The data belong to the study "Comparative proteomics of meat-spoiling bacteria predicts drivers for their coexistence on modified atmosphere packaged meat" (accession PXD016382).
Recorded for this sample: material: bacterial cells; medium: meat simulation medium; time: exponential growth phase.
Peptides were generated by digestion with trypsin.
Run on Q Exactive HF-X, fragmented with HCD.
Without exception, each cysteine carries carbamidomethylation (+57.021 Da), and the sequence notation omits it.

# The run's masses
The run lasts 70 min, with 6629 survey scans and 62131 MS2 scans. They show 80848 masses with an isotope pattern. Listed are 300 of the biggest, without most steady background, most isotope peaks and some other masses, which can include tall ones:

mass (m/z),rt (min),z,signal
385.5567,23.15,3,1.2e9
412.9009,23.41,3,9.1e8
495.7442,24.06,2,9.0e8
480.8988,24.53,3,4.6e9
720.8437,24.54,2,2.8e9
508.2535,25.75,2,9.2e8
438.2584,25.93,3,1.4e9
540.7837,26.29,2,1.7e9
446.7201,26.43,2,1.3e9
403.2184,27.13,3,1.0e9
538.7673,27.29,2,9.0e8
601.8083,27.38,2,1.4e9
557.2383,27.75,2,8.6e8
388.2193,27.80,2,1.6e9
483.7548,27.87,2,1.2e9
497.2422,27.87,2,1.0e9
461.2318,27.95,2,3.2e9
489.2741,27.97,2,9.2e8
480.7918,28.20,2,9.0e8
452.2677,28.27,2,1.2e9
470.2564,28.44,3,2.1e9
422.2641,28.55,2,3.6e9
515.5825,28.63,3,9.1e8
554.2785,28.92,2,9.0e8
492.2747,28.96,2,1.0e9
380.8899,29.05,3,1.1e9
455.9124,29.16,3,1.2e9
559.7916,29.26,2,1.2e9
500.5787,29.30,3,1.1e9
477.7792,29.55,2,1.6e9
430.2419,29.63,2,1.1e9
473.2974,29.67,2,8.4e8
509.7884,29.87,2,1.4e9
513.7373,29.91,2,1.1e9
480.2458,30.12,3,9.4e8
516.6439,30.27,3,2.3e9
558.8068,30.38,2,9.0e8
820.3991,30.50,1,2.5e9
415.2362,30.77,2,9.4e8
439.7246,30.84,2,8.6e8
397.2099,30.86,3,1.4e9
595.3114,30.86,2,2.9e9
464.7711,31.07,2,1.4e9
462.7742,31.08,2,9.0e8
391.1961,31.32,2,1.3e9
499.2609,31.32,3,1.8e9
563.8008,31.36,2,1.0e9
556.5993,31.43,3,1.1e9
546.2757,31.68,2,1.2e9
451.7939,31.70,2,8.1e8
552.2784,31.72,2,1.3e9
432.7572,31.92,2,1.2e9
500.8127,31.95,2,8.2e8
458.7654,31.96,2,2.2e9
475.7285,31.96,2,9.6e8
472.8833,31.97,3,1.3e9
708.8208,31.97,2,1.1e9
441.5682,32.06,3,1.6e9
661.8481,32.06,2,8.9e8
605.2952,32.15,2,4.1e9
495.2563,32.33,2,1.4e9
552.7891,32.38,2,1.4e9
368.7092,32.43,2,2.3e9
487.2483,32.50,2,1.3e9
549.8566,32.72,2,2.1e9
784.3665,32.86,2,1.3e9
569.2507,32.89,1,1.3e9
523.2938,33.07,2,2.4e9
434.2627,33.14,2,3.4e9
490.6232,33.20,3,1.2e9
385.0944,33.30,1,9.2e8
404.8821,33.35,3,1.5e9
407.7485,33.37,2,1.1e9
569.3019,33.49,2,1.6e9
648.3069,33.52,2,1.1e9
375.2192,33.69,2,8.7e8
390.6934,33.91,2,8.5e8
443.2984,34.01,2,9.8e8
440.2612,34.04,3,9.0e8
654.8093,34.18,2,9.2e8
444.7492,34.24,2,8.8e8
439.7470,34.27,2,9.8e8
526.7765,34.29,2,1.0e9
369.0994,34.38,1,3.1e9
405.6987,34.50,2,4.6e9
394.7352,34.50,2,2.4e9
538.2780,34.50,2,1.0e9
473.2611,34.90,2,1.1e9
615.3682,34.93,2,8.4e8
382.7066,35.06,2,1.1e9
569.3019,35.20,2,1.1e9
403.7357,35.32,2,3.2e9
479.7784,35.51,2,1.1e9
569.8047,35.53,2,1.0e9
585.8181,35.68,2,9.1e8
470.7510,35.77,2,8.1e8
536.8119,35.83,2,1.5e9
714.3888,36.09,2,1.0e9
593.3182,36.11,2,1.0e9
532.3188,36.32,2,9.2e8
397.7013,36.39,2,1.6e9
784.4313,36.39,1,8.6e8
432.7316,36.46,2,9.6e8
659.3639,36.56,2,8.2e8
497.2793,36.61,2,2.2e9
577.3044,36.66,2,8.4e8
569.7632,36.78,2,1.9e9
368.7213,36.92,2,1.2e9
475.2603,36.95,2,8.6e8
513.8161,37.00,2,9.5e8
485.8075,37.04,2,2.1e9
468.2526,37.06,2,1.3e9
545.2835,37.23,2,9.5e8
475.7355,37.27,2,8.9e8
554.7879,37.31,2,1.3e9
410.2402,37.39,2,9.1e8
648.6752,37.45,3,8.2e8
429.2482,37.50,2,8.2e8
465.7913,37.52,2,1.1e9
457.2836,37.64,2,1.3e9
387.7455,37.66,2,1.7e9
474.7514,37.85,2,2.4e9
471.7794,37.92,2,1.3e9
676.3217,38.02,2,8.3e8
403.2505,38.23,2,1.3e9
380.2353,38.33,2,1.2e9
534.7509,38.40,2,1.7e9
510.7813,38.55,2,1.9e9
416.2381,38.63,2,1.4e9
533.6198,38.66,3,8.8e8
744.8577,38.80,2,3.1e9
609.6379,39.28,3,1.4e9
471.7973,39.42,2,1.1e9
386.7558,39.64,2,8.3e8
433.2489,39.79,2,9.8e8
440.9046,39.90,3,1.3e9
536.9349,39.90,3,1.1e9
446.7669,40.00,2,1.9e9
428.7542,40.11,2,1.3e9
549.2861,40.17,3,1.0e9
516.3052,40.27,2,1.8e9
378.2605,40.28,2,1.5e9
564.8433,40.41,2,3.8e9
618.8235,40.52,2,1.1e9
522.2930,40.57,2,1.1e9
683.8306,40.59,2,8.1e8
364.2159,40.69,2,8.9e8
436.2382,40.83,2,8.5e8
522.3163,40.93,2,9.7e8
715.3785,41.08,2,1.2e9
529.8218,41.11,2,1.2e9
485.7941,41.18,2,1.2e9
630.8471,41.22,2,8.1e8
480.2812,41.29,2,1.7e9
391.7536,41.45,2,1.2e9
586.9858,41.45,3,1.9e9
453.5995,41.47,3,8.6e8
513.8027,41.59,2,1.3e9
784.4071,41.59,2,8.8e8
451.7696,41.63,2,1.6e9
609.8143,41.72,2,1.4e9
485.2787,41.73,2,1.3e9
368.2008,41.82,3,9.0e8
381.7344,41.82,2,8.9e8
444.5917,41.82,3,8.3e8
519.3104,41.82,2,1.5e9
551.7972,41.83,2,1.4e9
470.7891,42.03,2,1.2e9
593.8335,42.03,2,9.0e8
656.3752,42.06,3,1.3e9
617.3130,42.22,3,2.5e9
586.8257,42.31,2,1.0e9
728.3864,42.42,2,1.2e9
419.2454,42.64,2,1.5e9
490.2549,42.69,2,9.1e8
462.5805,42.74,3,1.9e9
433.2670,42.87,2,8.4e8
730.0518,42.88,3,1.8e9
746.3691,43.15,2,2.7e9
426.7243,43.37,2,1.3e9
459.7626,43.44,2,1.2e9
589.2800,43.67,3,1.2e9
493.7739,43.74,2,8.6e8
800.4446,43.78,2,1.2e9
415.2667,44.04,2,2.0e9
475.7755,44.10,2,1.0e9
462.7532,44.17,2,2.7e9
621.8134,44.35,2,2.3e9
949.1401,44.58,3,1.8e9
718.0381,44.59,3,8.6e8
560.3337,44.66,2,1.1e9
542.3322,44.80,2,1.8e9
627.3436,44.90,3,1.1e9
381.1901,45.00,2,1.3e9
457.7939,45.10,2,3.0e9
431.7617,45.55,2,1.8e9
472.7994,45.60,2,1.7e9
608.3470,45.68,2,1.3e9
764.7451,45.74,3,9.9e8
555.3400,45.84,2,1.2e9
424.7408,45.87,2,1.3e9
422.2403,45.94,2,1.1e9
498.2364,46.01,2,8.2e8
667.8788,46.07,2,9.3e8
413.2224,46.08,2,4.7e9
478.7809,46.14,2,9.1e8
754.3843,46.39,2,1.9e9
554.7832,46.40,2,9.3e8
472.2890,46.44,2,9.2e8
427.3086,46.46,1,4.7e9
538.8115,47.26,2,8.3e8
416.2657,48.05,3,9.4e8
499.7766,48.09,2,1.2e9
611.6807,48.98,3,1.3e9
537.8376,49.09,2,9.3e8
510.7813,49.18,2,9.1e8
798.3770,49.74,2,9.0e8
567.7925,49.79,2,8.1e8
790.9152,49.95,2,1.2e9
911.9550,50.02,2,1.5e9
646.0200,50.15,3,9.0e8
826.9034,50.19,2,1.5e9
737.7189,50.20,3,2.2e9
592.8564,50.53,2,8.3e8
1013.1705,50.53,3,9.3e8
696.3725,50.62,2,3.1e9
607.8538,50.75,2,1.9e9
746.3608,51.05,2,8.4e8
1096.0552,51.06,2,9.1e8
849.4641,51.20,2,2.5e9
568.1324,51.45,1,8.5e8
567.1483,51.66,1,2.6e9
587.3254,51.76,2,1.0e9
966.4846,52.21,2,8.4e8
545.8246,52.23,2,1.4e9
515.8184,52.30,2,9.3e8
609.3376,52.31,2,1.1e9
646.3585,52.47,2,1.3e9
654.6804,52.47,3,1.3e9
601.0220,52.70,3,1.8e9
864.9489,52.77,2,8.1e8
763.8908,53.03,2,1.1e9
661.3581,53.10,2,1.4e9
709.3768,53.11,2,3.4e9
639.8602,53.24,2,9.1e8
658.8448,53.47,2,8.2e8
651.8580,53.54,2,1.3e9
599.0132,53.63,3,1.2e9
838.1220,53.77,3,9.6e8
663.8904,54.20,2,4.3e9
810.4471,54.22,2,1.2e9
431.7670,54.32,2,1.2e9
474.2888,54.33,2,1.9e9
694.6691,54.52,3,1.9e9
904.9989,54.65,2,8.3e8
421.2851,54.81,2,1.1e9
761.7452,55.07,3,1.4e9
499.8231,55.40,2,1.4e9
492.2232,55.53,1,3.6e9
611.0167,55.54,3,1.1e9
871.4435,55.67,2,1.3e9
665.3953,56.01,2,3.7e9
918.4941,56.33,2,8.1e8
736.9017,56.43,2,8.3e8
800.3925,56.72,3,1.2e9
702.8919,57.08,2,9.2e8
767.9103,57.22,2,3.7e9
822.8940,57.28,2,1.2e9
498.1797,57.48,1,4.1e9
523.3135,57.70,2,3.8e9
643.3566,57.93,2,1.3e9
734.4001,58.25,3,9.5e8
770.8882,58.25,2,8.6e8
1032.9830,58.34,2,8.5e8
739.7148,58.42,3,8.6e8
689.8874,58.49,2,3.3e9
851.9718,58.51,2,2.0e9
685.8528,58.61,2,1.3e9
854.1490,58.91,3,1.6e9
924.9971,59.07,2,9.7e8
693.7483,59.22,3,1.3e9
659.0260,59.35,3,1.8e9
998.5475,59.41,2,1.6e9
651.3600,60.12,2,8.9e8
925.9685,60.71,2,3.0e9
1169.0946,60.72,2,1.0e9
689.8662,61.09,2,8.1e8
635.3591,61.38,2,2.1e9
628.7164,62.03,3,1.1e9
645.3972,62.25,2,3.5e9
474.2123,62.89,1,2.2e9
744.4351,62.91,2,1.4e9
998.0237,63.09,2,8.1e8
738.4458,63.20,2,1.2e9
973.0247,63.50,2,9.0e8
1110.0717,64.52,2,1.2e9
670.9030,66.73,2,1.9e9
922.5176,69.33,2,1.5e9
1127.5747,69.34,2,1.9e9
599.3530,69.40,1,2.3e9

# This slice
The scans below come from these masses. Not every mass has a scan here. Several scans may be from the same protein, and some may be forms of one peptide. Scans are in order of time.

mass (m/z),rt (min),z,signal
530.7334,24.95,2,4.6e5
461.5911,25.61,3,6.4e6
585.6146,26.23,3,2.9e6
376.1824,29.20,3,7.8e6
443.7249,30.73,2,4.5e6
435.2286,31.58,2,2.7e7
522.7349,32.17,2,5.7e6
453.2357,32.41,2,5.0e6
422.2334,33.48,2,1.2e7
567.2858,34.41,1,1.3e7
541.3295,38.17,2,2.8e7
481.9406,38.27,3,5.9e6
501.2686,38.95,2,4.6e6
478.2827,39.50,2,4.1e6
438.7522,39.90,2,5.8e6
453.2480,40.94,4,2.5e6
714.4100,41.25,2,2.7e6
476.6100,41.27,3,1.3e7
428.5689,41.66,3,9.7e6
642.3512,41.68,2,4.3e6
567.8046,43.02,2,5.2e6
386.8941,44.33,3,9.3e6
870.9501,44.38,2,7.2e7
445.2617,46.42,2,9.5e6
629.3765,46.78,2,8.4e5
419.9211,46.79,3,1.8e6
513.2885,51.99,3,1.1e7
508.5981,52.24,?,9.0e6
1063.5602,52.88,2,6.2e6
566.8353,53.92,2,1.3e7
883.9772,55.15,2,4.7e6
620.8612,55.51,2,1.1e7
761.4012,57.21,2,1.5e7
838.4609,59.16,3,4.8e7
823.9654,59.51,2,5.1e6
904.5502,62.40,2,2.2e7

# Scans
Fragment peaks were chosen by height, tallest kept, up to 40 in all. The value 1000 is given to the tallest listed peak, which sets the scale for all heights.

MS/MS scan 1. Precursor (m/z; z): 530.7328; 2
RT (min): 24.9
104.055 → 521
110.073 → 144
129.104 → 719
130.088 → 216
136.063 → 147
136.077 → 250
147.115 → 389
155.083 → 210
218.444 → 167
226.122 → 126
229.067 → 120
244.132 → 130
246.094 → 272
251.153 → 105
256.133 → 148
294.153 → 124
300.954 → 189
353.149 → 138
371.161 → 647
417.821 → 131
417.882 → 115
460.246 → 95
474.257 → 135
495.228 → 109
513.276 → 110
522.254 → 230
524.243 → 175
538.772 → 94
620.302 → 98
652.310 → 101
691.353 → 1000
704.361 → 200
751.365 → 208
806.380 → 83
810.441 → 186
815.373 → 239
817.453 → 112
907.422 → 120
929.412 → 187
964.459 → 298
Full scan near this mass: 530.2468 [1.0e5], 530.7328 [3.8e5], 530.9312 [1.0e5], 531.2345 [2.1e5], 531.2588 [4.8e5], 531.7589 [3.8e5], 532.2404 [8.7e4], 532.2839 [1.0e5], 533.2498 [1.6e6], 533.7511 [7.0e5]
Peak annotations: {"147.115": "y1", "294.153": "y2", "524.243": "y4", "652.310": "y5", "815.373": "y6", "929.412": "y7", "246.094": "b2", "129.104": "y1-H2O", "130.088": "y1-NH3", "460.246": "y4-CH4SO", "229.067": "b2-NH3", "104.055": "immonium M", "136.077": "immonium Y"}
Proposed sequence: MNYQTEM(+15.99)K
ID confidence: almost certain, 99%

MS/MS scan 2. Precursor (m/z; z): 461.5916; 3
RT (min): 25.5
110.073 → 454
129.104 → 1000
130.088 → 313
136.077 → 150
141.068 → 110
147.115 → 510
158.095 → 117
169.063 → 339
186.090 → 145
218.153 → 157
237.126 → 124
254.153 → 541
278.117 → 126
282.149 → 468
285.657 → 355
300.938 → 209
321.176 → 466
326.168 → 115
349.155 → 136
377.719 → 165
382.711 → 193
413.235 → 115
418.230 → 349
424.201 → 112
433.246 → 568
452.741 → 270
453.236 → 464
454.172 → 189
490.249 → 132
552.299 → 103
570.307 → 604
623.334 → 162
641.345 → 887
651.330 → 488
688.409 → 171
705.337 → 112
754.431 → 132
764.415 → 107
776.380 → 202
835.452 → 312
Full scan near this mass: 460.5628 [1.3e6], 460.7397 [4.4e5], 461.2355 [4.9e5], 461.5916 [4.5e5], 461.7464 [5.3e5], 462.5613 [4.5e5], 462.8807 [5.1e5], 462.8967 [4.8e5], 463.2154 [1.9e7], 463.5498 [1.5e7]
Peak annotations: {"147.115": "y1", "218.153": "y2", "688.409": "y8", "454.172": "b4", "129.104": "y1-H2O", "130.088": "y1-NH3", "110.073": "immonium H"}
Proposed sequence: HSNDLKGGAATIAK
ID confidence: highly likely, 90%

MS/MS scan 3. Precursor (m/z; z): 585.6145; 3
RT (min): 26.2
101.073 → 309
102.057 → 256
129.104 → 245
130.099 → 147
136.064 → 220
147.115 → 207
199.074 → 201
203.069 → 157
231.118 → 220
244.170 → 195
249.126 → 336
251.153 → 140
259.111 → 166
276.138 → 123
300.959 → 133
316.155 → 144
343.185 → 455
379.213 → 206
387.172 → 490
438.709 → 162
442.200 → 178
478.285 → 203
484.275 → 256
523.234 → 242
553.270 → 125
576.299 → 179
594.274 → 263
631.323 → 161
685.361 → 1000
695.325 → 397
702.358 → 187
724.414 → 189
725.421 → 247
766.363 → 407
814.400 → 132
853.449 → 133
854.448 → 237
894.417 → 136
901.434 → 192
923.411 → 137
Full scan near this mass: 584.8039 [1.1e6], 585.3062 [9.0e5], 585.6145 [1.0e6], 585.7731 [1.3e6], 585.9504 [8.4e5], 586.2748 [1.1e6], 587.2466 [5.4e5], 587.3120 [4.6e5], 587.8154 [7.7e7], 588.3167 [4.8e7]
Peak annotations: {"147.115": "y1", "244.170": "y2", "685.361": "y6", "343.185": "y6^2", "814.400": "y7", "901.434": "y8", "251.153": "b2", "379.213": "b3", "478.285": "b4", "129.104": "y1-H2O", "923.411": "b8-H2O", "442.200": "int(PNET)", "101.073": "immonium Q", "102.057": "immonium E"}
Proposed sequence: IHQVSCESEPNETPK
ID confidence: almost certain, 99%

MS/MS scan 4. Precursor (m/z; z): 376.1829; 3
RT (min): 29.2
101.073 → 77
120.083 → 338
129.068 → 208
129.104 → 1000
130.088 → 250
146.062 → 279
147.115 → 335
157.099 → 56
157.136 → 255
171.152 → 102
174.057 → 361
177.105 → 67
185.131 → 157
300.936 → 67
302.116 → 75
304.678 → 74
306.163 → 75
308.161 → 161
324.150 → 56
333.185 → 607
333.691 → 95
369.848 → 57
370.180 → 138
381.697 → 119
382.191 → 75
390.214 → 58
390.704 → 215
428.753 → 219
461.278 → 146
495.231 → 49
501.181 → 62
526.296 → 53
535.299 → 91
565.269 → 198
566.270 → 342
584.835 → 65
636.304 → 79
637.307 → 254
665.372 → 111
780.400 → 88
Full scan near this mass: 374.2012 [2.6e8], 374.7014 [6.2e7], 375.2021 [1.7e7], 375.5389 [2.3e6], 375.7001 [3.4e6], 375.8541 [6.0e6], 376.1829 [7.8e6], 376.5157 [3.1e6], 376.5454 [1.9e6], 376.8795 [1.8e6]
Peak annotations: none made
Proposed sequence: none found

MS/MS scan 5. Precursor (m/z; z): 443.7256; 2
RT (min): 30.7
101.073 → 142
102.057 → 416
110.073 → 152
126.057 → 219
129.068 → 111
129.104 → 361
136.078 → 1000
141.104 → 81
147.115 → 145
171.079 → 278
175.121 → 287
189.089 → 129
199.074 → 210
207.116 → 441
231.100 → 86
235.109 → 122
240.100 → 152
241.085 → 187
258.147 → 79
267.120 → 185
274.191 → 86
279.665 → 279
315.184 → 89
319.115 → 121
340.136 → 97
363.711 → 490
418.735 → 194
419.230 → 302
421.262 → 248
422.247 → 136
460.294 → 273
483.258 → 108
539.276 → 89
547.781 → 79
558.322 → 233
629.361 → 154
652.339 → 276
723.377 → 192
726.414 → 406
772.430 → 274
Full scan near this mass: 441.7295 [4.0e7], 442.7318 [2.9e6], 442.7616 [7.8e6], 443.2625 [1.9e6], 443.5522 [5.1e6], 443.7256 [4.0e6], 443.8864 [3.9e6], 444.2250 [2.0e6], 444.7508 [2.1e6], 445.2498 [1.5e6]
Peak annotations: {"147.115": "y1", "422.247": "y3", "652.339": "y5", "723.377": "y6", "235.109": "b2", "129.104": "y1-H2O", "258.147": "y2-NH3", "207.116": "a2", "101.073": "immonium Q", "102.057": "immonium E", "136.078": "immonium Y"}
Proposed sequence: YATEFQK
ID confidence: highly likely, 95%

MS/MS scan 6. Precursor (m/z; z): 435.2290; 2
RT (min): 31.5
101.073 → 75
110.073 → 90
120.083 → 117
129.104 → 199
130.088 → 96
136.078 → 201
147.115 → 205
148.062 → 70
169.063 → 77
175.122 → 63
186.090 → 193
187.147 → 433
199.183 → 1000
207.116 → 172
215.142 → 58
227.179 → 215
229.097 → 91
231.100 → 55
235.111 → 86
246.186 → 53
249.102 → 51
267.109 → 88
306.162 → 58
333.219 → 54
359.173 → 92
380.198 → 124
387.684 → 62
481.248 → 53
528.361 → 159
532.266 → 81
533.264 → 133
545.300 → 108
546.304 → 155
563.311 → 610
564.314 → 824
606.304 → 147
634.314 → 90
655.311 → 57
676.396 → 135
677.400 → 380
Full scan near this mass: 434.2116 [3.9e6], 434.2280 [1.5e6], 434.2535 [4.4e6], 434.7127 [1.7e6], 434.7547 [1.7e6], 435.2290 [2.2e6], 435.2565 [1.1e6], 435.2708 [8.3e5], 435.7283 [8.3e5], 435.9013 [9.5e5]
Peak annotations: {"148.062": "y1", "655.311": "y5", "215.142": "b2", "481.248": "b4", "187.147": "a2", "110.073": "immonium H"}
Proposed sequence: TLEHIQE
ID confidence: highly likely, 90%

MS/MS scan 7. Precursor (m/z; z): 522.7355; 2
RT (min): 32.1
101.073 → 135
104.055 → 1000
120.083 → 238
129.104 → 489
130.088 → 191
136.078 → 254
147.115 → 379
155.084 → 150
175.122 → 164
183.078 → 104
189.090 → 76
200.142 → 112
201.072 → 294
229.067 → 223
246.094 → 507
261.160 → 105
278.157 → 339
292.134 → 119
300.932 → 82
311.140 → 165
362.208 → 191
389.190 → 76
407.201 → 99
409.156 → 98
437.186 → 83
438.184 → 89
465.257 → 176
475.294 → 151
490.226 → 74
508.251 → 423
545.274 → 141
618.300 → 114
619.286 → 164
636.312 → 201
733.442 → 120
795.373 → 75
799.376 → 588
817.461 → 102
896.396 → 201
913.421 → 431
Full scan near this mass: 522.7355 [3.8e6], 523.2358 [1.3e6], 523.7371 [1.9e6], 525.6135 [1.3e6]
Compared with scan 1, the neutral mass is about 15.99 Da lighter. Recurring here: that scan's b2 and y1. Shifted by that mass: that scan's y2 to 278.157, y4 to 508.251, y5 to 636.312, y6 to 799.376, y7 to 913.421.
Peak annotations: {"147.115": "y1", "278.157": "y2", "407.201": "y3", "508.251": "y4", "636.312": "y5", "799.376": "y6", "913.421": "y7", "246.094": "b2", "409.156": "b3", "129.104": "y1-H2O", "130.088": "y1-NH3", "389.190": "y3-H2O", "618.300": "y5-H2O", "619.286": "y5-NH3", "896.396": "y7-NH3", "229.067": "b2-NH3", "292.134": "int(YQ)", "101.073": "immonium Q", "104.055": "immonium M", "136.078": "immonium Y"}
Proposed sequence: MNYQTEMK
ID confidence: almost certain, 99%

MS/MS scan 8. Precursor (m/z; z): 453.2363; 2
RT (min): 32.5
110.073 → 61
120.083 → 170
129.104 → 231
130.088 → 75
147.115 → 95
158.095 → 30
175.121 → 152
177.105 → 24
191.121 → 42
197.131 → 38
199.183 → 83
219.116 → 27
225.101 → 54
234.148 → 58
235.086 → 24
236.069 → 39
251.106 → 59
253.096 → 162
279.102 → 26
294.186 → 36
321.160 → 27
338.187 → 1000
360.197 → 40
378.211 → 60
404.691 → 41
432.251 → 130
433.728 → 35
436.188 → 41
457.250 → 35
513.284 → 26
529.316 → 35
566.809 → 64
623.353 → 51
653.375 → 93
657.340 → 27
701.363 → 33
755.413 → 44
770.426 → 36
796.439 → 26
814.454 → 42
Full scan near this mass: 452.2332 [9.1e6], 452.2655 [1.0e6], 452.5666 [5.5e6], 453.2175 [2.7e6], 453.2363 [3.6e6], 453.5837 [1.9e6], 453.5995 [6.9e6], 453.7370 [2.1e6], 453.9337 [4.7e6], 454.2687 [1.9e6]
Peak annotations: {"147.115": "y1", "294.186": "y2", "457.250": "y3", "653.375": "y5", "253.096": "b2", "129.104": "y1-H2O", "130.088": "y1-NH3", "235.086": "b2-H2O", "225.101": "a2", "360.197": "int(PVY)", "110.073": "immonium H", "120.083": "immonium F"}
Proposed sequence: DHPVYFK
ID confidence: almost certain, 99%

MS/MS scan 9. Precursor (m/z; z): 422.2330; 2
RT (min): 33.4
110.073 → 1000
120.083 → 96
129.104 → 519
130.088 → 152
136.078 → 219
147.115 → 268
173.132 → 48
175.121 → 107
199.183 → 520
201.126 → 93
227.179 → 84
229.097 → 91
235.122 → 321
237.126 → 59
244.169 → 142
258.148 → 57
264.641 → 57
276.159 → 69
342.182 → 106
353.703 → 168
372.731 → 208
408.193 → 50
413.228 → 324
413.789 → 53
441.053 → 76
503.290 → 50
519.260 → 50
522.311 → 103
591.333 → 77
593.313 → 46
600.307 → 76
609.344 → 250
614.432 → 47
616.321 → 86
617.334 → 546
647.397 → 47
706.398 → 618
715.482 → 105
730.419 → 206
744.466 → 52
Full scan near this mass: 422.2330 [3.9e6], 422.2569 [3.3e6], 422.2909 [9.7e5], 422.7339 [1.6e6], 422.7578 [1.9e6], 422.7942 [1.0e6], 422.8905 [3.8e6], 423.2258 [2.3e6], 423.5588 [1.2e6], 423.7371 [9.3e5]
Peak annotations: {"175.121": "y1", "522.311": "y4", "609.344": "y5", "706.398": "y6", "353.703": "y6^2", "235.122": "b2", "591.333": "y5-H2O", "413.228": "precursor-H2O^2", "173.132": "int(SI-CO)", "201.126": "int(SI)", "110.073": "immonium H", "120.083": "immonium F"}
Proposed sequence: HPSFSIR
ID confidence: more likely than not, 65%

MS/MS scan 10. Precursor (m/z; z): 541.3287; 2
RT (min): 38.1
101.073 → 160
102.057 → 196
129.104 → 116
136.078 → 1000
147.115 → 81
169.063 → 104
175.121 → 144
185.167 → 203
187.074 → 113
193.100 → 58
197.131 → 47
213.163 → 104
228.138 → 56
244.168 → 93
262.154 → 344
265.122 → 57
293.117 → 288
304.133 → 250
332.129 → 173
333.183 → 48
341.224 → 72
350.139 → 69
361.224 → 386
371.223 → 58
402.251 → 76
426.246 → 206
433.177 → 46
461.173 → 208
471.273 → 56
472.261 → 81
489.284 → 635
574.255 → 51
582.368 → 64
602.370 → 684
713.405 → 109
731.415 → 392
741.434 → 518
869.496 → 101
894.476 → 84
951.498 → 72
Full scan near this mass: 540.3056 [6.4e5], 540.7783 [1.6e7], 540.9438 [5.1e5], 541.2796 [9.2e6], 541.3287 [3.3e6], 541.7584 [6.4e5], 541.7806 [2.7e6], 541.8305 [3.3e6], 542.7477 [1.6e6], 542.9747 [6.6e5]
Peak annotations: {"175.121": "y1", "402.251": "y3", "741.434": "y6", "371.223": "y6^2", "869.496": "y7", "213.163": "b2", "341.224": "b3", "426.246": "y7-H2O^2", "185.167": "a2", "101.073": "immonium Q", "102.057": "immonium E"}
Proposed sequence: IVQPEIVQR
ID confidence: almost certain, 98%

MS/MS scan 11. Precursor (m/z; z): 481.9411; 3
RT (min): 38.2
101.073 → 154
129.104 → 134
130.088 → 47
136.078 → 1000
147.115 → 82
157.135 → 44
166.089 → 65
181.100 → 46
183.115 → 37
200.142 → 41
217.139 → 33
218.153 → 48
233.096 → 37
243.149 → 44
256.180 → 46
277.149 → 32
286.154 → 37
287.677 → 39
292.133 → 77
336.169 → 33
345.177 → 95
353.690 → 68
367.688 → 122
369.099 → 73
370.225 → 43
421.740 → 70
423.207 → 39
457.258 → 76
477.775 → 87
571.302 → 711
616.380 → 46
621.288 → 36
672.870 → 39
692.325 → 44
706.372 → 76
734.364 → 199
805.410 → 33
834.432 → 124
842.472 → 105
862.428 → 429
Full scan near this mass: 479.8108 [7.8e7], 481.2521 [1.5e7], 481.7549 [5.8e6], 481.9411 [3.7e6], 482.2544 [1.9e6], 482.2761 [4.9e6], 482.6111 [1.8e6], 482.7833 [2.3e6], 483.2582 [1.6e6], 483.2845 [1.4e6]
Peak annotations: {"147.115": "y1", "218.153": "y2", "616.380": "y6", "842.472": "y8", "421.740": "y8^2", "672.870": "y12^2", "129.104": "y1-H2O", "130.088": "y1-NH3", "200.142": "y2-H2O", "183.115": "b2-CH4SO"}
Proposed sequence: VM(+15.99)NKLPEADIVAK
ID confidence: highly likely, 90%

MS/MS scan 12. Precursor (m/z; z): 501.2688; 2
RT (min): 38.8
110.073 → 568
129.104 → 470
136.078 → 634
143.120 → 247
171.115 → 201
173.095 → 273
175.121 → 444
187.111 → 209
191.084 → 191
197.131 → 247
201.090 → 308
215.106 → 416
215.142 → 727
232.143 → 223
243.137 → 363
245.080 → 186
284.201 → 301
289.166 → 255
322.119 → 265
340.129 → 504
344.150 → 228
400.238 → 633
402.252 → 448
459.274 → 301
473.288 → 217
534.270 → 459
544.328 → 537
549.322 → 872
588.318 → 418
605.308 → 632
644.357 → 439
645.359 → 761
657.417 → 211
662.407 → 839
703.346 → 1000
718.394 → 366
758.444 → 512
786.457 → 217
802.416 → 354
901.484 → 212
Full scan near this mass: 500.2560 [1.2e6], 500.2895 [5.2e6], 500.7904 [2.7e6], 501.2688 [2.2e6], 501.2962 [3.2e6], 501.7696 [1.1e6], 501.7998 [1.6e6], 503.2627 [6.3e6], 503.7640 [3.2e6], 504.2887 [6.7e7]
Peak annotations: {"175.121": "y1", "289.166": "y2", "402.252": "y3", "549.322": "y4", "662.407": "y5", "400.238": "y6^2", "340.129": "b3", "322.119": "b3-H2O", "110.073": "immonium H"}
Proposed sequence: DSHLFLNR
ID confidence: almost certain, 99%
Further peaks fit a co-eluting peptide: GIILAGGSGTR, charge 2, m/z 501.30; its peaks: b2 171.115, b3 284.201, y6 534.270, y7 605.308, y8 718.394

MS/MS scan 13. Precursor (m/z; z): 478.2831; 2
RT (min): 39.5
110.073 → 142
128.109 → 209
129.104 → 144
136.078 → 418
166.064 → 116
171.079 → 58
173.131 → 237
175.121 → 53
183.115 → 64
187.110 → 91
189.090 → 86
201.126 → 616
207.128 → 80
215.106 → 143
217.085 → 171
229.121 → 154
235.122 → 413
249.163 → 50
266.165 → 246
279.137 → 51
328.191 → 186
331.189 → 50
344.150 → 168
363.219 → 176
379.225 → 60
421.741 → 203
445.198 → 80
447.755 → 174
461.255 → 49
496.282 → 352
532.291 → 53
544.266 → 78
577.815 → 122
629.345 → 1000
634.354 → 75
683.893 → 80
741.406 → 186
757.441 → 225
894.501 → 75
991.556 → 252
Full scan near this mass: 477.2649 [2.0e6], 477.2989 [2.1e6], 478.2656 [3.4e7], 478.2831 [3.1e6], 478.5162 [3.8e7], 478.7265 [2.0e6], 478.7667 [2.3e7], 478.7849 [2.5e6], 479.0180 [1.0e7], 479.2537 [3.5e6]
Peak annotations: {"421.741": "y8^2", "201.126": "y2-NH3"}
Proposed sequence: LPEADIVAK
ID confidence: about even, 60%

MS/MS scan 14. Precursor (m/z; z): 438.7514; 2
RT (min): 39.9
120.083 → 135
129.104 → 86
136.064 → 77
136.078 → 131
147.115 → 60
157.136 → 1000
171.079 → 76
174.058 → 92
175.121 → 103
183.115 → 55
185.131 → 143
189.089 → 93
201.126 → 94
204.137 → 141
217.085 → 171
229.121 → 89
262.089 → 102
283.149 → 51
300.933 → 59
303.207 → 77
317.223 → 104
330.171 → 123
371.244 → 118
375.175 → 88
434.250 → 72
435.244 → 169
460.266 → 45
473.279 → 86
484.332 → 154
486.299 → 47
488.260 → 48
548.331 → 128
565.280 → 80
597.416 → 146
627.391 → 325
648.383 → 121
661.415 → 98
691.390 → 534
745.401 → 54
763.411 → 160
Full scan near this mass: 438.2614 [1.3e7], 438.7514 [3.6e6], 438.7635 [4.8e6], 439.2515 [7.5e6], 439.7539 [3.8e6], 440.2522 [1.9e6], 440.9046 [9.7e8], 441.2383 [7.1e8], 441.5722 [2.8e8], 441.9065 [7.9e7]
Peak annotations: {"147.115": "y1", "204.137": "y2", "303.207": "y3", "434.250": "y4", "648.383": "y6", "763.411": "y7", "229.121": "b2", "330.171": "b3", "129.104": "y1-H2O", "745.401": "y7-H2O", "201.126": "a2"}
Proposed sequence: IDTIMVGK
ID confidence: almost certain, 99%

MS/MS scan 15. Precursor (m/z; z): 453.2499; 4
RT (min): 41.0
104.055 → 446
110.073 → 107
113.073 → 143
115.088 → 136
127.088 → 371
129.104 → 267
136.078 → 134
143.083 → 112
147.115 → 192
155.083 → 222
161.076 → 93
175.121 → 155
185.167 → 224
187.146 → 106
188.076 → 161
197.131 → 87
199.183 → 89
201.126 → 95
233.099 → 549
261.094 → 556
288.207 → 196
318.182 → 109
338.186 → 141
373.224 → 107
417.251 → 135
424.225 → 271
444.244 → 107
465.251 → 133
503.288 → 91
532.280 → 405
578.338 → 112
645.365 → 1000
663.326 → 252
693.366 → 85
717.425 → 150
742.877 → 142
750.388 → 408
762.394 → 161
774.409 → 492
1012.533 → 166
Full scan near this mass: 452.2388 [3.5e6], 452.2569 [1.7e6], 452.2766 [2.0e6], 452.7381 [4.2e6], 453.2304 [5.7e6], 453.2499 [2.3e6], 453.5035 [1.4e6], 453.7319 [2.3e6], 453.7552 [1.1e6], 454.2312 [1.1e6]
Peak annotations: {"175.121": "y1", "373.224": "y3", "1012.533": "y8", "742.877": "y12^2", "185.167": "a2", "110.073": "immonium H", "136.078": "immonium Y"}
Proposed sequence: VILTAYHPHEIYPTR
ID confidence: highly likely, 90%

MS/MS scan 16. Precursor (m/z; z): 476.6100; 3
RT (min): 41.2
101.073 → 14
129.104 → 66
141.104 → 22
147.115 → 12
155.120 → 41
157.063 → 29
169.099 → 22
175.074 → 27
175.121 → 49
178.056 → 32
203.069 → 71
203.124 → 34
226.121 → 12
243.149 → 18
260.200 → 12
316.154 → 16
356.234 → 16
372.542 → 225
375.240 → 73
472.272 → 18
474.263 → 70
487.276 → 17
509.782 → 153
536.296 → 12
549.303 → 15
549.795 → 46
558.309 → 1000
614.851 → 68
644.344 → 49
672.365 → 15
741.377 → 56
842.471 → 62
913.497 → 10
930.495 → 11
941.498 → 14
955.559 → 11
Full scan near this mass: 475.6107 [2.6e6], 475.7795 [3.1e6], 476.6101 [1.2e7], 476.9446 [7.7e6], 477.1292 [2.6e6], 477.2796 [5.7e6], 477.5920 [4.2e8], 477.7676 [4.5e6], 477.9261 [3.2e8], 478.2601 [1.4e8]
Peak annotations: {"147.115": "y1", "842.471": "y8", "955.559": "y9", "203.124": "a2"}
Proposed sequence: VMNKLPEADIVAK
ID confidence: highly likely, 90%

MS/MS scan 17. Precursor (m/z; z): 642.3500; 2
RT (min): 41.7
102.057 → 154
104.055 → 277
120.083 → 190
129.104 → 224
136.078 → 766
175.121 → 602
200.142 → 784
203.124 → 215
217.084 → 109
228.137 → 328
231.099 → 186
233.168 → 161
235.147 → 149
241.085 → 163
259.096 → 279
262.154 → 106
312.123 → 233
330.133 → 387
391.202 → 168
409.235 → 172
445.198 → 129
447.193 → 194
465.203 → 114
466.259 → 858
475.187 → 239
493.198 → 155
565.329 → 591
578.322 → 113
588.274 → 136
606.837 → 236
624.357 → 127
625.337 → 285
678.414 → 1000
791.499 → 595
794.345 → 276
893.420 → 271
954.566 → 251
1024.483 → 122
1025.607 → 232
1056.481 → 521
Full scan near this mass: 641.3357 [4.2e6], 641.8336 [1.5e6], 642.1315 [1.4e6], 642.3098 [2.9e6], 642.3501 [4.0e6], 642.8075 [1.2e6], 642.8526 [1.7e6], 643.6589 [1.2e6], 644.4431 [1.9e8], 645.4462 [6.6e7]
Peak annotations: {"175.121": "y1", "409.235": "y3", "466.259": "y4", "565.329": "y5", "678.414": "y6", "791.499": "y7", "954.566": "y8", "1025.607": "y9", "259.096": "b2", "330.133": "b3", "493.198": "b4", "241.085": "b2-H2O", "312.123": "b3-H2O", "475.187": "b4-H2O", "588.274": "b5-H2O", "102.057": "a1", "231.099": "a2", "465.203": "a4", "136.078": "immonium Y"}
Proposed sequence: EEAYILVGPHR
ID confidence: almost certain, 99%
Further peaks fit a co-eluting peptide: NIYVMTEEER, charge 2, m/z 642.31; its peaks: b2 228.137, b3 391.202, y6 794.345, y7 893.420, y8 1056.481

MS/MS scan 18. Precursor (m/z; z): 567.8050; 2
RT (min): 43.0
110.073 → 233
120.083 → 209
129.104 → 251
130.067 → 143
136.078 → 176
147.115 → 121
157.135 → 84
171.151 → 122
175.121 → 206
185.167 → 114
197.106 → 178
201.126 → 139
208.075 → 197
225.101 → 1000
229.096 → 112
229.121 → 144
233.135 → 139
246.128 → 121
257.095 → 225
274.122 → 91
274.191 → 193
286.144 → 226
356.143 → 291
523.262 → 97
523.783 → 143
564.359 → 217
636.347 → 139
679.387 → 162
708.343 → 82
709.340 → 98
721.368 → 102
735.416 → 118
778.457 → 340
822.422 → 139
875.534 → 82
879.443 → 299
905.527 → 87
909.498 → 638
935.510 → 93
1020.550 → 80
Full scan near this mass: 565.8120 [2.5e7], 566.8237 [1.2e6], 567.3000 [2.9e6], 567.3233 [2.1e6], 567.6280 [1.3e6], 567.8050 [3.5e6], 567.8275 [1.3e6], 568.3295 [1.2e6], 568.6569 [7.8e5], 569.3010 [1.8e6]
Peak annotations: {"175.121": "y1", "274.191": "y2", "721.368": "y6", "822.422": "y7", "879.443": "y8", "120.083": "immonium F"}
Proposed sequence: AAIGTANFDVR
ID confidence: highly likely, 90%
Further peaks fit a co-eluting peptide: SHMVDIYLR, charge 2, m/z 567.30; its peaks: b2 225.101, b3 356.143, y4 564.359, y5 679.387, y6 778.457, y7 909.498

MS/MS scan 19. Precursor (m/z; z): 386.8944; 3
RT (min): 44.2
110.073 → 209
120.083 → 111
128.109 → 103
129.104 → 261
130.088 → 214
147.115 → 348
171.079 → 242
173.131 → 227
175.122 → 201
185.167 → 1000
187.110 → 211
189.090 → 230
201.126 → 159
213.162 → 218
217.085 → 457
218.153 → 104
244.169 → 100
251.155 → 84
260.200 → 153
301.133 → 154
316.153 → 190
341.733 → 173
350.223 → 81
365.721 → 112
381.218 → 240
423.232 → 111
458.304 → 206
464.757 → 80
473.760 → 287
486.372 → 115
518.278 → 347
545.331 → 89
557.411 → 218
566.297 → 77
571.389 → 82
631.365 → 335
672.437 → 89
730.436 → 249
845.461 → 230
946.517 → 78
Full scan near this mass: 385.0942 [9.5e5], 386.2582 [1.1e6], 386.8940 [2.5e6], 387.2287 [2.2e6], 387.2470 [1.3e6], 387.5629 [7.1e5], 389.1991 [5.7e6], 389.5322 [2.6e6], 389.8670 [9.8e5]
Peak annotations: {"147.115": "y1", "218.153": "y2", "381.218": "y3", "518.278": "y4", "631.365": "y5", "730.436": "y6", "365.721": "y6^2", "845.461": "y7", "423.232": "y7^2", "946.517": "y8", "473.760": "y8^2", "213.162": "b2", "129.104": "y1-H2O", "130.088": "y1-NH3", "201.126": "y2-NH3", "464.757": "y8-H2O^2", "185.167": "a2", "189.090": "int(TD-CO)", "217.085": "int(TD)", "251.155": "int(LH)", "301.133": "int(HY)", "316.153": "int(VTD)", "350.223": "int(VLH)", "110.073": "immonium H"}
Proposed sequence: LVTDVLHYAK
ID confidence: almost certain, 99%

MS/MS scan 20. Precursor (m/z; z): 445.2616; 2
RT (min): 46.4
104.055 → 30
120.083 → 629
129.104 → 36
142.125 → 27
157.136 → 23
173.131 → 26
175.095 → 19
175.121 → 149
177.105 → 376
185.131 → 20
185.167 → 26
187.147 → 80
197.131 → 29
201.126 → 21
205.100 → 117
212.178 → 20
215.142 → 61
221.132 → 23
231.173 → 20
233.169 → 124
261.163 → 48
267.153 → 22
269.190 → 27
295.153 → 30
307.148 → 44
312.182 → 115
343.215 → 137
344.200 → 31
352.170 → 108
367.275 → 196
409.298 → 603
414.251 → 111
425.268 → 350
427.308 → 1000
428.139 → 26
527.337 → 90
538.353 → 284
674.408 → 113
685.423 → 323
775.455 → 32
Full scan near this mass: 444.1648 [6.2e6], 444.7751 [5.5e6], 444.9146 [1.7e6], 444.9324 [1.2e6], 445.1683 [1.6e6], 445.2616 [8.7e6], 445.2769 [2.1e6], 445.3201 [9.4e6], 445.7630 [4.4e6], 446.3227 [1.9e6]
Peak annotations: {"175.121": "y1", "312.182": "y2", "425.268": "y3", "538.353": "y4", "685.423": "y5", "343.215": "y5^2", "205.100": "b2", "352.170": "b3", "295.153": "y2-NH3", "177.105": "a2", "233.169": "int(FI-CO)", "261.163": "int(FI)", "120.083": "immonium F"}
Proposed sequence: GFFILHR
ID confidence: almost certain, 99%
Further peaks fit a co-eluting peptide: LTFLAPAR, charge 2, m/z 444.77; its peaks: b2 215.142, y4 414.251, y5 527.337, y6 674.408, y7 775.455

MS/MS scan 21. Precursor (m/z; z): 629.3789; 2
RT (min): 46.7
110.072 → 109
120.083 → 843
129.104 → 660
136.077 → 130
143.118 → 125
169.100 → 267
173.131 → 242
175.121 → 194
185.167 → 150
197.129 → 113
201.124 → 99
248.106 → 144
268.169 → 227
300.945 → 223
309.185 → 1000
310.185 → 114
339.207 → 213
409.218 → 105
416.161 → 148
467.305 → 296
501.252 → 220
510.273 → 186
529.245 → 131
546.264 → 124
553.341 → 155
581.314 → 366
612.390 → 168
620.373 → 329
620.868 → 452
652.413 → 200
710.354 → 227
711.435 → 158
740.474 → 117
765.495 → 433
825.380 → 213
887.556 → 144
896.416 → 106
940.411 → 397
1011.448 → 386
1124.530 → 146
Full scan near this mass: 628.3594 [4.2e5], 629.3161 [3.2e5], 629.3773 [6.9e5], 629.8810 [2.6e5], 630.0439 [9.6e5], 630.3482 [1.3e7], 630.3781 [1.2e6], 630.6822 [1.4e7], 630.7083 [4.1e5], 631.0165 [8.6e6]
Peak annotations: {"175.121": "y1", "612.390": "y5", "740.474": "y6", "887.556": "y7", "620.373": "precursor-H2O^2", "620.868": "precursor-NH3^2", "120.083": "immonium F"}
Proposed sequence: QELFKNPILR
ID confidence: highly likely, 90%

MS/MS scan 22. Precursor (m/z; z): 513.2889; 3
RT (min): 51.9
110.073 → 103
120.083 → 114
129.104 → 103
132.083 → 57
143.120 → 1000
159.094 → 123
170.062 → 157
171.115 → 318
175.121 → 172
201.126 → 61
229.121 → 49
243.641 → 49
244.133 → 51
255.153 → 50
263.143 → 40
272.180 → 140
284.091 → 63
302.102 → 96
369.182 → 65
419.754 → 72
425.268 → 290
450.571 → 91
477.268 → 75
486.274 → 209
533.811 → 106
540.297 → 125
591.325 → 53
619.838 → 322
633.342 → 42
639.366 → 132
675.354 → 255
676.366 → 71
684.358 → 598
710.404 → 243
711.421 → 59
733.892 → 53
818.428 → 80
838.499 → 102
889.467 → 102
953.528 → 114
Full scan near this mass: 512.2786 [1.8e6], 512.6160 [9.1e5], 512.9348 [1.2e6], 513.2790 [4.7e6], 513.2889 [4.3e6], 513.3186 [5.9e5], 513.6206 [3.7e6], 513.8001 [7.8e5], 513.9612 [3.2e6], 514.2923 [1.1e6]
Peak annotations: {"175.121": "y1", "486.274": "y4", "243.641": "y4^2", "633.342": "y5", "818.428": "y7", "889.467": "y8", "619.838": "y11^2", "272.180": "a2", "110.073": "immonium H", "120.083": "immonium F", "159.094": "immonium W"}
Proposed sequence: WILVHANAFPVDR
ID confidence: almost certain, 99%

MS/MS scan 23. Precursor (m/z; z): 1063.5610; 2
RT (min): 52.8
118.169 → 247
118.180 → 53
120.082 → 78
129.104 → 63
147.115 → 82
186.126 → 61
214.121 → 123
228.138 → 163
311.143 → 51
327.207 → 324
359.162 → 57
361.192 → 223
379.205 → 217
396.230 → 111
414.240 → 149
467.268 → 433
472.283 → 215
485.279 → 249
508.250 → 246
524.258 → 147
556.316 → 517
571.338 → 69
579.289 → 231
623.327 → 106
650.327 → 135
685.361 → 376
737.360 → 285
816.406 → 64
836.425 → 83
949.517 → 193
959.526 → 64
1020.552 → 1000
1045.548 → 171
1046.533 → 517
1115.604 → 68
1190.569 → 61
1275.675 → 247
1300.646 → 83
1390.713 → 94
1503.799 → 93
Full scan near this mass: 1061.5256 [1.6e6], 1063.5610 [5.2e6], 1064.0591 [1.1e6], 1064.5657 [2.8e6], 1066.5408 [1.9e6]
Peak annotations: {"147.115": "y1", "1020.552": "y8", "1275.675": "y11", "1390.713": "y12", "1503.799": "y13", "214.121": "b2", "361.192": "b3", "524.258": "b4", "623.327": "b5", "129.104": "y1-H2O", "1300.646": "b12-H2O", "186.126": "a2", "120.082": "immonium F"}
Proposed sequence: NVFYVIDPASPDYQKLEK
ID confidence: highly likely, 90%

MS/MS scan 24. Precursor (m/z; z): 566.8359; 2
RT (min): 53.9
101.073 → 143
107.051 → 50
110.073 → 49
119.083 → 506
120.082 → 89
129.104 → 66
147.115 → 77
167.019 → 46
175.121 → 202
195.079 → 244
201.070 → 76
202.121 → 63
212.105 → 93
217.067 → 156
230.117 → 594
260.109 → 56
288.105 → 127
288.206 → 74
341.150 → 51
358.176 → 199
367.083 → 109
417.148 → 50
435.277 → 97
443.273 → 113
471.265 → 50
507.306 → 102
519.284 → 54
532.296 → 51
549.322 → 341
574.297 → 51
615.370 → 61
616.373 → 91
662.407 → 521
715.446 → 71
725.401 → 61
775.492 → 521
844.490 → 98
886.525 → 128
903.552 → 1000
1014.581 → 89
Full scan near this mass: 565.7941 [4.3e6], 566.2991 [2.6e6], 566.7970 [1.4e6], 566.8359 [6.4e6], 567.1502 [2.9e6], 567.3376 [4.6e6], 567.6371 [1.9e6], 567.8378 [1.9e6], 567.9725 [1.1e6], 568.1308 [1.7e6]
Peak annotations: {"175.121": "y1", "288.206": "y2", "435.277": "y3", "549.322": "y4", "662.407": "y5", "775.492": "y6", "903.552": "y7", "230.117": "b2", "358.176": "b3", "471.265": "b4", "532.296": "y4-NH3", "886.525": "y7-NH3", "1014.581": "y8-NH3", "212.105": "b2-H2O", "341.150": "b3-NH3", "202.121": "a2", "101.073": "immonium Q", "120.082": "immonium F"}
Proposed sequence: TQQLLNFIR
ID confidence: almost certain, 99%

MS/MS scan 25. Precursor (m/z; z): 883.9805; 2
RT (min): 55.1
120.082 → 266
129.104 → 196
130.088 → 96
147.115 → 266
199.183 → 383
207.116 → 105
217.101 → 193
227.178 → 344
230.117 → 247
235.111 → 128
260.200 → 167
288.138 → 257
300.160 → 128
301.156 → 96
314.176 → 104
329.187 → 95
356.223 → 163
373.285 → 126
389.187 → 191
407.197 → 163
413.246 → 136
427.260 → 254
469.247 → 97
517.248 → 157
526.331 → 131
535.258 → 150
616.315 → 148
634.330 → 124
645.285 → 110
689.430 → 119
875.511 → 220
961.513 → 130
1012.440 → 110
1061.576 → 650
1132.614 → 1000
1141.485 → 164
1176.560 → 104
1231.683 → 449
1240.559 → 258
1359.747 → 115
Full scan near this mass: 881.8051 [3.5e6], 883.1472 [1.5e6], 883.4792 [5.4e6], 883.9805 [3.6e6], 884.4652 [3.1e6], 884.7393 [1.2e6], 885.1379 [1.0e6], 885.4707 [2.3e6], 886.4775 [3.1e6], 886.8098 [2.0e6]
Peak annotations: none made
Proposed sequence: unknown

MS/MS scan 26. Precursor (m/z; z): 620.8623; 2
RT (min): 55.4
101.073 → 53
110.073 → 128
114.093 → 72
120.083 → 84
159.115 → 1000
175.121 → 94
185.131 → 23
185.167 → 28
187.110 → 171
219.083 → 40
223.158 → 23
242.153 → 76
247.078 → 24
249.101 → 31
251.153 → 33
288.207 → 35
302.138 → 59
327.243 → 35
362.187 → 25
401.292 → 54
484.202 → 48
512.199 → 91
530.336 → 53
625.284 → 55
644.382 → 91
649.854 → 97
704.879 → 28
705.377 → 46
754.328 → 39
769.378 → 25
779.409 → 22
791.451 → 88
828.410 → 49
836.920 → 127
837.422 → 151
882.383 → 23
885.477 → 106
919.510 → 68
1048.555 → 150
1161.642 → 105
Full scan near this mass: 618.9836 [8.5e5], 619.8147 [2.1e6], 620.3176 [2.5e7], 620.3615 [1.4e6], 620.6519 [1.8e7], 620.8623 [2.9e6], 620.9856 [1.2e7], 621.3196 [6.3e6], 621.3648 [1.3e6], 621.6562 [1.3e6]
Peak annotations: {"175.121": "y1", "288.207": "y2", "401.292": "y3", "484.202": "b4-NH3", "120.083": "immonium F"}
Proposed sequence: (-17.03)-QELFKNPILR
ID confidence: about even, 50%
Next best: LAGLPEELLER with an M+1 precursor - less likely, 25%
Another sequence also explains some of the peaks.

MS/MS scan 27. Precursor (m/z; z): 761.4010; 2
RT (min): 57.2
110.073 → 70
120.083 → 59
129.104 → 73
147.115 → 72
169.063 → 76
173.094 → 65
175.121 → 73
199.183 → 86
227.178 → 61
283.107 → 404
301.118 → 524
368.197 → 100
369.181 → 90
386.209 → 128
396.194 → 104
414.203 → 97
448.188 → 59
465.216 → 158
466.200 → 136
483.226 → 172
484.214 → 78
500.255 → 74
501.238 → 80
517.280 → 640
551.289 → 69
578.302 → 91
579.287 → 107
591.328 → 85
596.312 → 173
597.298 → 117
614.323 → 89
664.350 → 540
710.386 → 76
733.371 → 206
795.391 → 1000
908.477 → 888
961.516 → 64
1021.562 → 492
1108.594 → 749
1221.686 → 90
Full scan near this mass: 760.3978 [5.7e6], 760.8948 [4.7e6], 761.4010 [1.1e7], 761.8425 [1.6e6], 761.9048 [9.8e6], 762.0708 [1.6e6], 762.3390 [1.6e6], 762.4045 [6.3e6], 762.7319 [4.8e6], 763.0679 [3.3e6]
Peak annotations: {"175.121": "y1", "517.280": "y5", "664.350": "y6", "795.391": "y7", "908.477": "y8", "1021.562": "y9", "1108.594": "y10", "1221.686": "y11", "301.118": "b3", "414.203": "b4", "501.238": "b5", "614.323": "b6", "500.255": "y5-NH3", "169.063": "b2-H2O", "283.107": "b3-H2O", "396.194": "b4-H2O", "483.226": "b5-H2O", "484.214": "b5-NH3", "596.312": "b6-H2O", "597.298": "b6-NH3", "710.386": "b7-NH3", "386.209": "a4", "199.183": "int(LI-CO)", "227.178": "int(LI)", "120.083": "immonium F"}
Proposed sequence: EGNLSLIMFPSGTR
ID confidence: almost certain, 99%

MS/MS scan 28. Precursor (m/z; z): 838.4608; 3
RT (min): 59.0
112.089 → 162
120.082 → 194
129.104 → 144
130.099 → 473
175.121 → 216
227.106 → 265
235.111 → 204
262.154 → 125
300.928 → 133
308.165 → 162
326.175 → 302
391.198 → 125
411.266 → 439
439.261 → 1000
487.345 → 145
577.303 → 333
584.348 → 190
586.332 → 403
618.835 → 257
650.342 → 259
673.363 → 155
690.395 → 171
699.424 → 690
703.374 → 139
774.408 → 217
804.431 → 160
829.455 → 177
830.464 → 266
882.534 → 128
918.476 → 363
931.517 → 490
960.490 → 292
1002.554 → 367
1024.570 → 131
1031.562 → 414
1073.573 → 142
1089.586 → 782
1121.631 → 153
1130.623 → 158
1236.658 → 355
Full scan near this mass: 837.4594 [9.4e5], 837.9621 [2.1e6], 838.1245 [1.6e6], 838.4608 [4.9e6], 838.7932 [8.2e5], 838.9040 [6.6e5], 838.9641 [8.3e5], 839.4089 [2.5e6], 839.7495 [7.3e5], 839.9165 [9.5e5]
Peak annotations: {"175.121": "y1", "262.154": "y2", "391.198": "y3", "577.303": "y5", "804.431": "y7", "918.476": "y8", "1031.562": "y9", "1130.623": "y10", "584.348": "b5", "673.363": "y6-NH3", "1236.658": "b11-H2O", "618.835": "b11-H2O^2", "112.089": "immonium R-NH3"}
Proposed sequence: LNDKLPETIETQVLNNLSVESR with an M+1 precursor
ID confidence: highly likely, 90%

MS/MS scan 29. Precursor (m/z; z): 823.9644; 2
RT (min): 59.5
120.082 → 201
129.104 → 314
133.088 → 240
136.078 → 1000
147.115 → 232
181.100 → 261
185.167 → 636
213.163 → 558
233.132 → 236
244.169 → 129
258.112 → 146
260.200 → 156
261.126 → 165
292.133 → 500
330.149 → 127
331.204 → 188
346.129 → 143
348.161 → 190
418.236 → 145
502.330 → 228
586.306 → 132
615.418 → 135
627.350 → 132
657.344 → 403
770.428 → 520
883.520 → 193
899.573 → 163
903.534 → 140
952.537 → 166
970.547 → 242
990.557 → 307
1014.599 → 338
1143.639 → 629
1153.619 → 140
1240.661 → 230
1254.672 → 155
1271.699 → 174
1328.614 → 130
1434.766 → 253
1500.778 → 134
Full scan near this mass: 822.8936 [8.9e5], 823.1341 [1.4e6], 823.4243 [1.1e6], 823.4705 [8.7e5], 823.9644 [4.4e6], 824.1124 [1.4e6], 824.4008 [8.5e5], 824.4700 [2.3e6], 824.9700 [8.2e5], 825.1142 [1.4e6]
Peak annotations: {"147.115": "y1", "260.200": "y2", "502.330": "y4", "615.418": "y5", "899.573": "y8", "1014.599": "y9", "1143.639": "y10", "1271.699": "y11", "1434.766": "y12", "213.163": "b2", "129.104": "y1-H2O", "1254.672": "y11-NH3", "627.350": "y11-H2O^2", "185.167": "a2", "258.112": "int(QE)", "292.133": "int(YQ)", "136.078": "immonium Y"}
Proposed sequence: LVYQEDGNLIELLK
ID confidence: almost certain, 99%

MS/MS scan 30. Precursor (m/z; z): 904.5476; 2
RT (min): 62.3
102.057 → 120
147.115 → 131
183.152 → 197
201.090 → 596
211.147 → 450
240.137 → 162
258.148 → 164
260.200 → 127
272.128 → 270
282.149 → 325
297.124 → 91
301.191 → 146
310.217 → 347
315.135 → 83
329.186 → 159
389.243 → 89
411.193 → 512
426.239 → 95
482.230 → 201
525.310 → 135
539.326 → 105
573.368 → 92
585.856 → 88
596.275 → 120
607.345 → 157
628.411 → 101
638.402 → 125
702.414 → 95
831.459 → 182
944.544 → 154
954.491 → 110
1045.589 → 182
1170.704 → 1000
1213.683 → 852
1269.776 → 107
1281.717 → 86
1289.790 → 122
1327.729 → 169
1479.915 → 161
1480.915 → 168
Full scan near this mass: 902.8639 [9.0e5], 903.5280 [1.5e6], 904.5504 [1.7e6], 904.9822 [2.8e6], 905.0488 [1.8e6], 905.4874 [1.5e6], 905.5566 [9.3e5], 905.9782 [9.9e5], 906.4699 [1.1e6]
Peak annotations: {"147.115": "y1", "260.200": "y2", "628.411": "y6", "1170.704": "y11", "585.856": "y11^2", "1269.776": "y12", "1479.915": "y14", "258.148": "b3", "329.186": "b4", "426.239": "b5", "539.326": "b6", "638.402": "b7", "240.137": "b3-H2O", "301.191": "a4", "310.217": "int(PIV)", "1480.915": "y14+i"}
Proposed sequence: LSGAPIVPAVFQGPLTIK
ID confidence: highly likely, 90%

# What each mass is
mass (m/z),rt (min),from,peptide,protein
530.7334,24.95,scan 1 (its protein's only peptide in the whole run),MNYQTEM(+15.99)K,Rhomboid family intramembrane serine protease (A0AAW9JXM3) (rests on one peptide)
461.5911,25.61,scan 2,HSNDLKGGAATIAK,1-acyl-sn-glycerol-3-phosphate acyltransferase (A0AAW9JXD2)
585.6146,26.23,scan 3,IHQVSCESEPNETPK,cls
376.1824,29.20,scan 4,unassigned,-
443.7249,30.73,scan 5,YATEFQK,CDP-glycerol glycerophosphotransferase family protein (A0AAW9JLN7)
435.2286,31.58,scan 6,TLEHIQE,Metalloregulator ArsR/SmtB family transcription factor (A0AAW9K5N7)
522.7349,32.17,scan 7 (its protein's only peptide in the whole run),MNYQTEMK,Rhomboid family intramembrane serine protease (A0AAW9JXM3) (rests on one peptide)
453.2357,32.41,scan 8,DHPVYFK,CDP-glycerol glycerophosphotransferase family protein (A0AAW9JLN7)
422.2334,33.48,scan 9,HPSFSIR (uncertain),"CDP-glycerol glycerophosphotransferase family protein (A0AAW9JLN7), if the peptide is right"
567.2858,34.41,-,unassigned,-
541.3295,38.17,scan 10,IVQPEIVQR,Metalloregulator ArsR/SmtB family transcription factor (A0AAW9K5N7)
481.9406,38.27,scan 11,VM(+15.99)NKLPEADIVAK,Metalloregulator ArsR/SmtB family transcription factor (A0AAW9K5N7)
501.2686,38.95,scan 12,DSHLFLNR,CDP-glycerol glycerophosphotransferase family protein (A0AAW9JLN7)
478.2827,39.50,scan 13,LPEADIVAK (uncertain),"Metalloregulator ArsR/SmtB family transcription factor (A0AAW9K5N7), if the peptide is right"
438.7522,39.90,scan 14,IDTIMVGK,CDP-glycerol glycerophosphotransferase family protein (A0AAW9JLN7)
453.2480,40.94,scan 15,VILTAYHPHEIYPTR,CDP-glycerol glycerophosphotransferase family protein (A0AAW9JLN7)
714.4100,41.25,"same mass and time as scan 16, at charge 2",VMNKLPEADIVAK,Metalloregulator ArsR/SmtB family transcription factor (A0AAW9K5N7)
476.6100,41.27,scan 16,VMNKLPEADIVAK,Metalloregulator ArsR/SmtB family transcription factor (A0AAW9K5N7)
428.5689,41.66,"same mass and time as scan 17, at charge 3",EEAYILVGPHR,1-acyl-sn-glycerol-3-phosphate acyltransferase (A0AAW9JXD2)
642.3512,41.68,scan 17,EEAYILVGPHR,1-acyl-sn-glycerol-3-phosphate acyltransferase (A0AAW9JXD2)
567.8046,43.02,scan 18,AAIGTANFDVR,cls
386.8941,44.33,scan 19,LVTDVLHYAK,CDP-glycerol glycerophosphotransferase family protein (A0AAW9JLN7)
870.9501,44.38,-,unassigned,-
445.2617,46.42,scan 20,GFFILHR,CDP-glycerol glycerophosphotransferase family protein (A0AAW9JLN7)
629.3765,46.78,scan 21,QELFKNPILR,1-acyl-sn-glycerol-3-phosphate acyltransferase (A0AAW9JXD2)
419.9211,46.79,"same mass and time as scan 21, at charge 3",QELFKNPILR,1-acyl-sn-glycerol-3-phosphate acyltransferase (A0AAW9JXD2)
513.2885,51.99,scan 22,WILVHANAFPVDR,1-acyl-sn-glycerol-3-phosphate acyltransferase (A0AAW9JXD2)
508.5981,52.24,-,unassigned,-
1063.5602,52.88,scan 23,NVFYVIDPASPDYQKLEK,CDP-glycerol glycerophosphotransferase family protein (A0AAW9JLN7)
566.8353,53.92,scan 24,TQQLLNFIR,CDP-glycerol glycerophosphotransferase family protein (A0AAW9JLN7)
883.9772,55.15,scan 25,unassigned,-
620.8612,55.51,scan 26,(-17.03)-QELFKNPILR (uncertain),"1-acyl-sn-glycerol-3-phosphate acyltransferase (A0AAW9JXD2), if the peptide is right"
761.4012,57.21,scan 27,EGNLSLIMFPSGTR,1-acyl-sn-glycerol-3-phosphate acyltransferase (A0AAW9JXD2)
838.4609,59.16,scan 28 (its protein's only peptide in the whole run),LNDKLPETIETQVLNNLSVESR with an M+1 precursor,mutY (rests on one peptide)
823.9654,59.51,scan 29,LVYQEDGNLIELLK,CDP-glycerol glycerophosphotransferase family protein (A0AAW9JLN7)
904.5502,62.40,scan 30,LSGAPIVPAVFQGPLTIK,1-acyl-sn-glycerol-3-phosphate acyltransferase (A0AAW9JXD2)

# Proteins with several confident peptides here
- Scans 2, 17, 21, 22, 27 and 30: 6 peptides of 1-acyl-sn-glycerol-3-phosphate acyltransferase (RAK27_05735, A0AAW9JXD2). These scans cover residues 32-42, 65-87 and 104-149 of its 205 residues. Scan 26 may belong here too.
- Scans 3 and 18: 2 peptides of Cardiolipin synthase (cls, A0AAW9K3Y1). These scans cover residues 104-118 and 434-444 of its 506 residues.
- Scans 5, 8, 12, 14, 15, 19, 20, 23, 24 and 29: 10 peptides of CDP-glycerol glycerophosphotransferase family protein (RAK27_01415, A0AAW9JLN7). These scans cover residues 9-16, 46-59, 199-206, 376-393, 416-439, 481-490, 573-579 and 584-597 of its 706 residues. Scan 9 may belong here too.
- Scans 6, 10, 11 and 16: 3 peptides of Metalloregulator ArsR/SmtB family transcription factor (RAK27_07740, A0AAW9K5N7). These scans cover residues 7-28 and 107-113 of its 113 residues. Scan 13 may belong here too.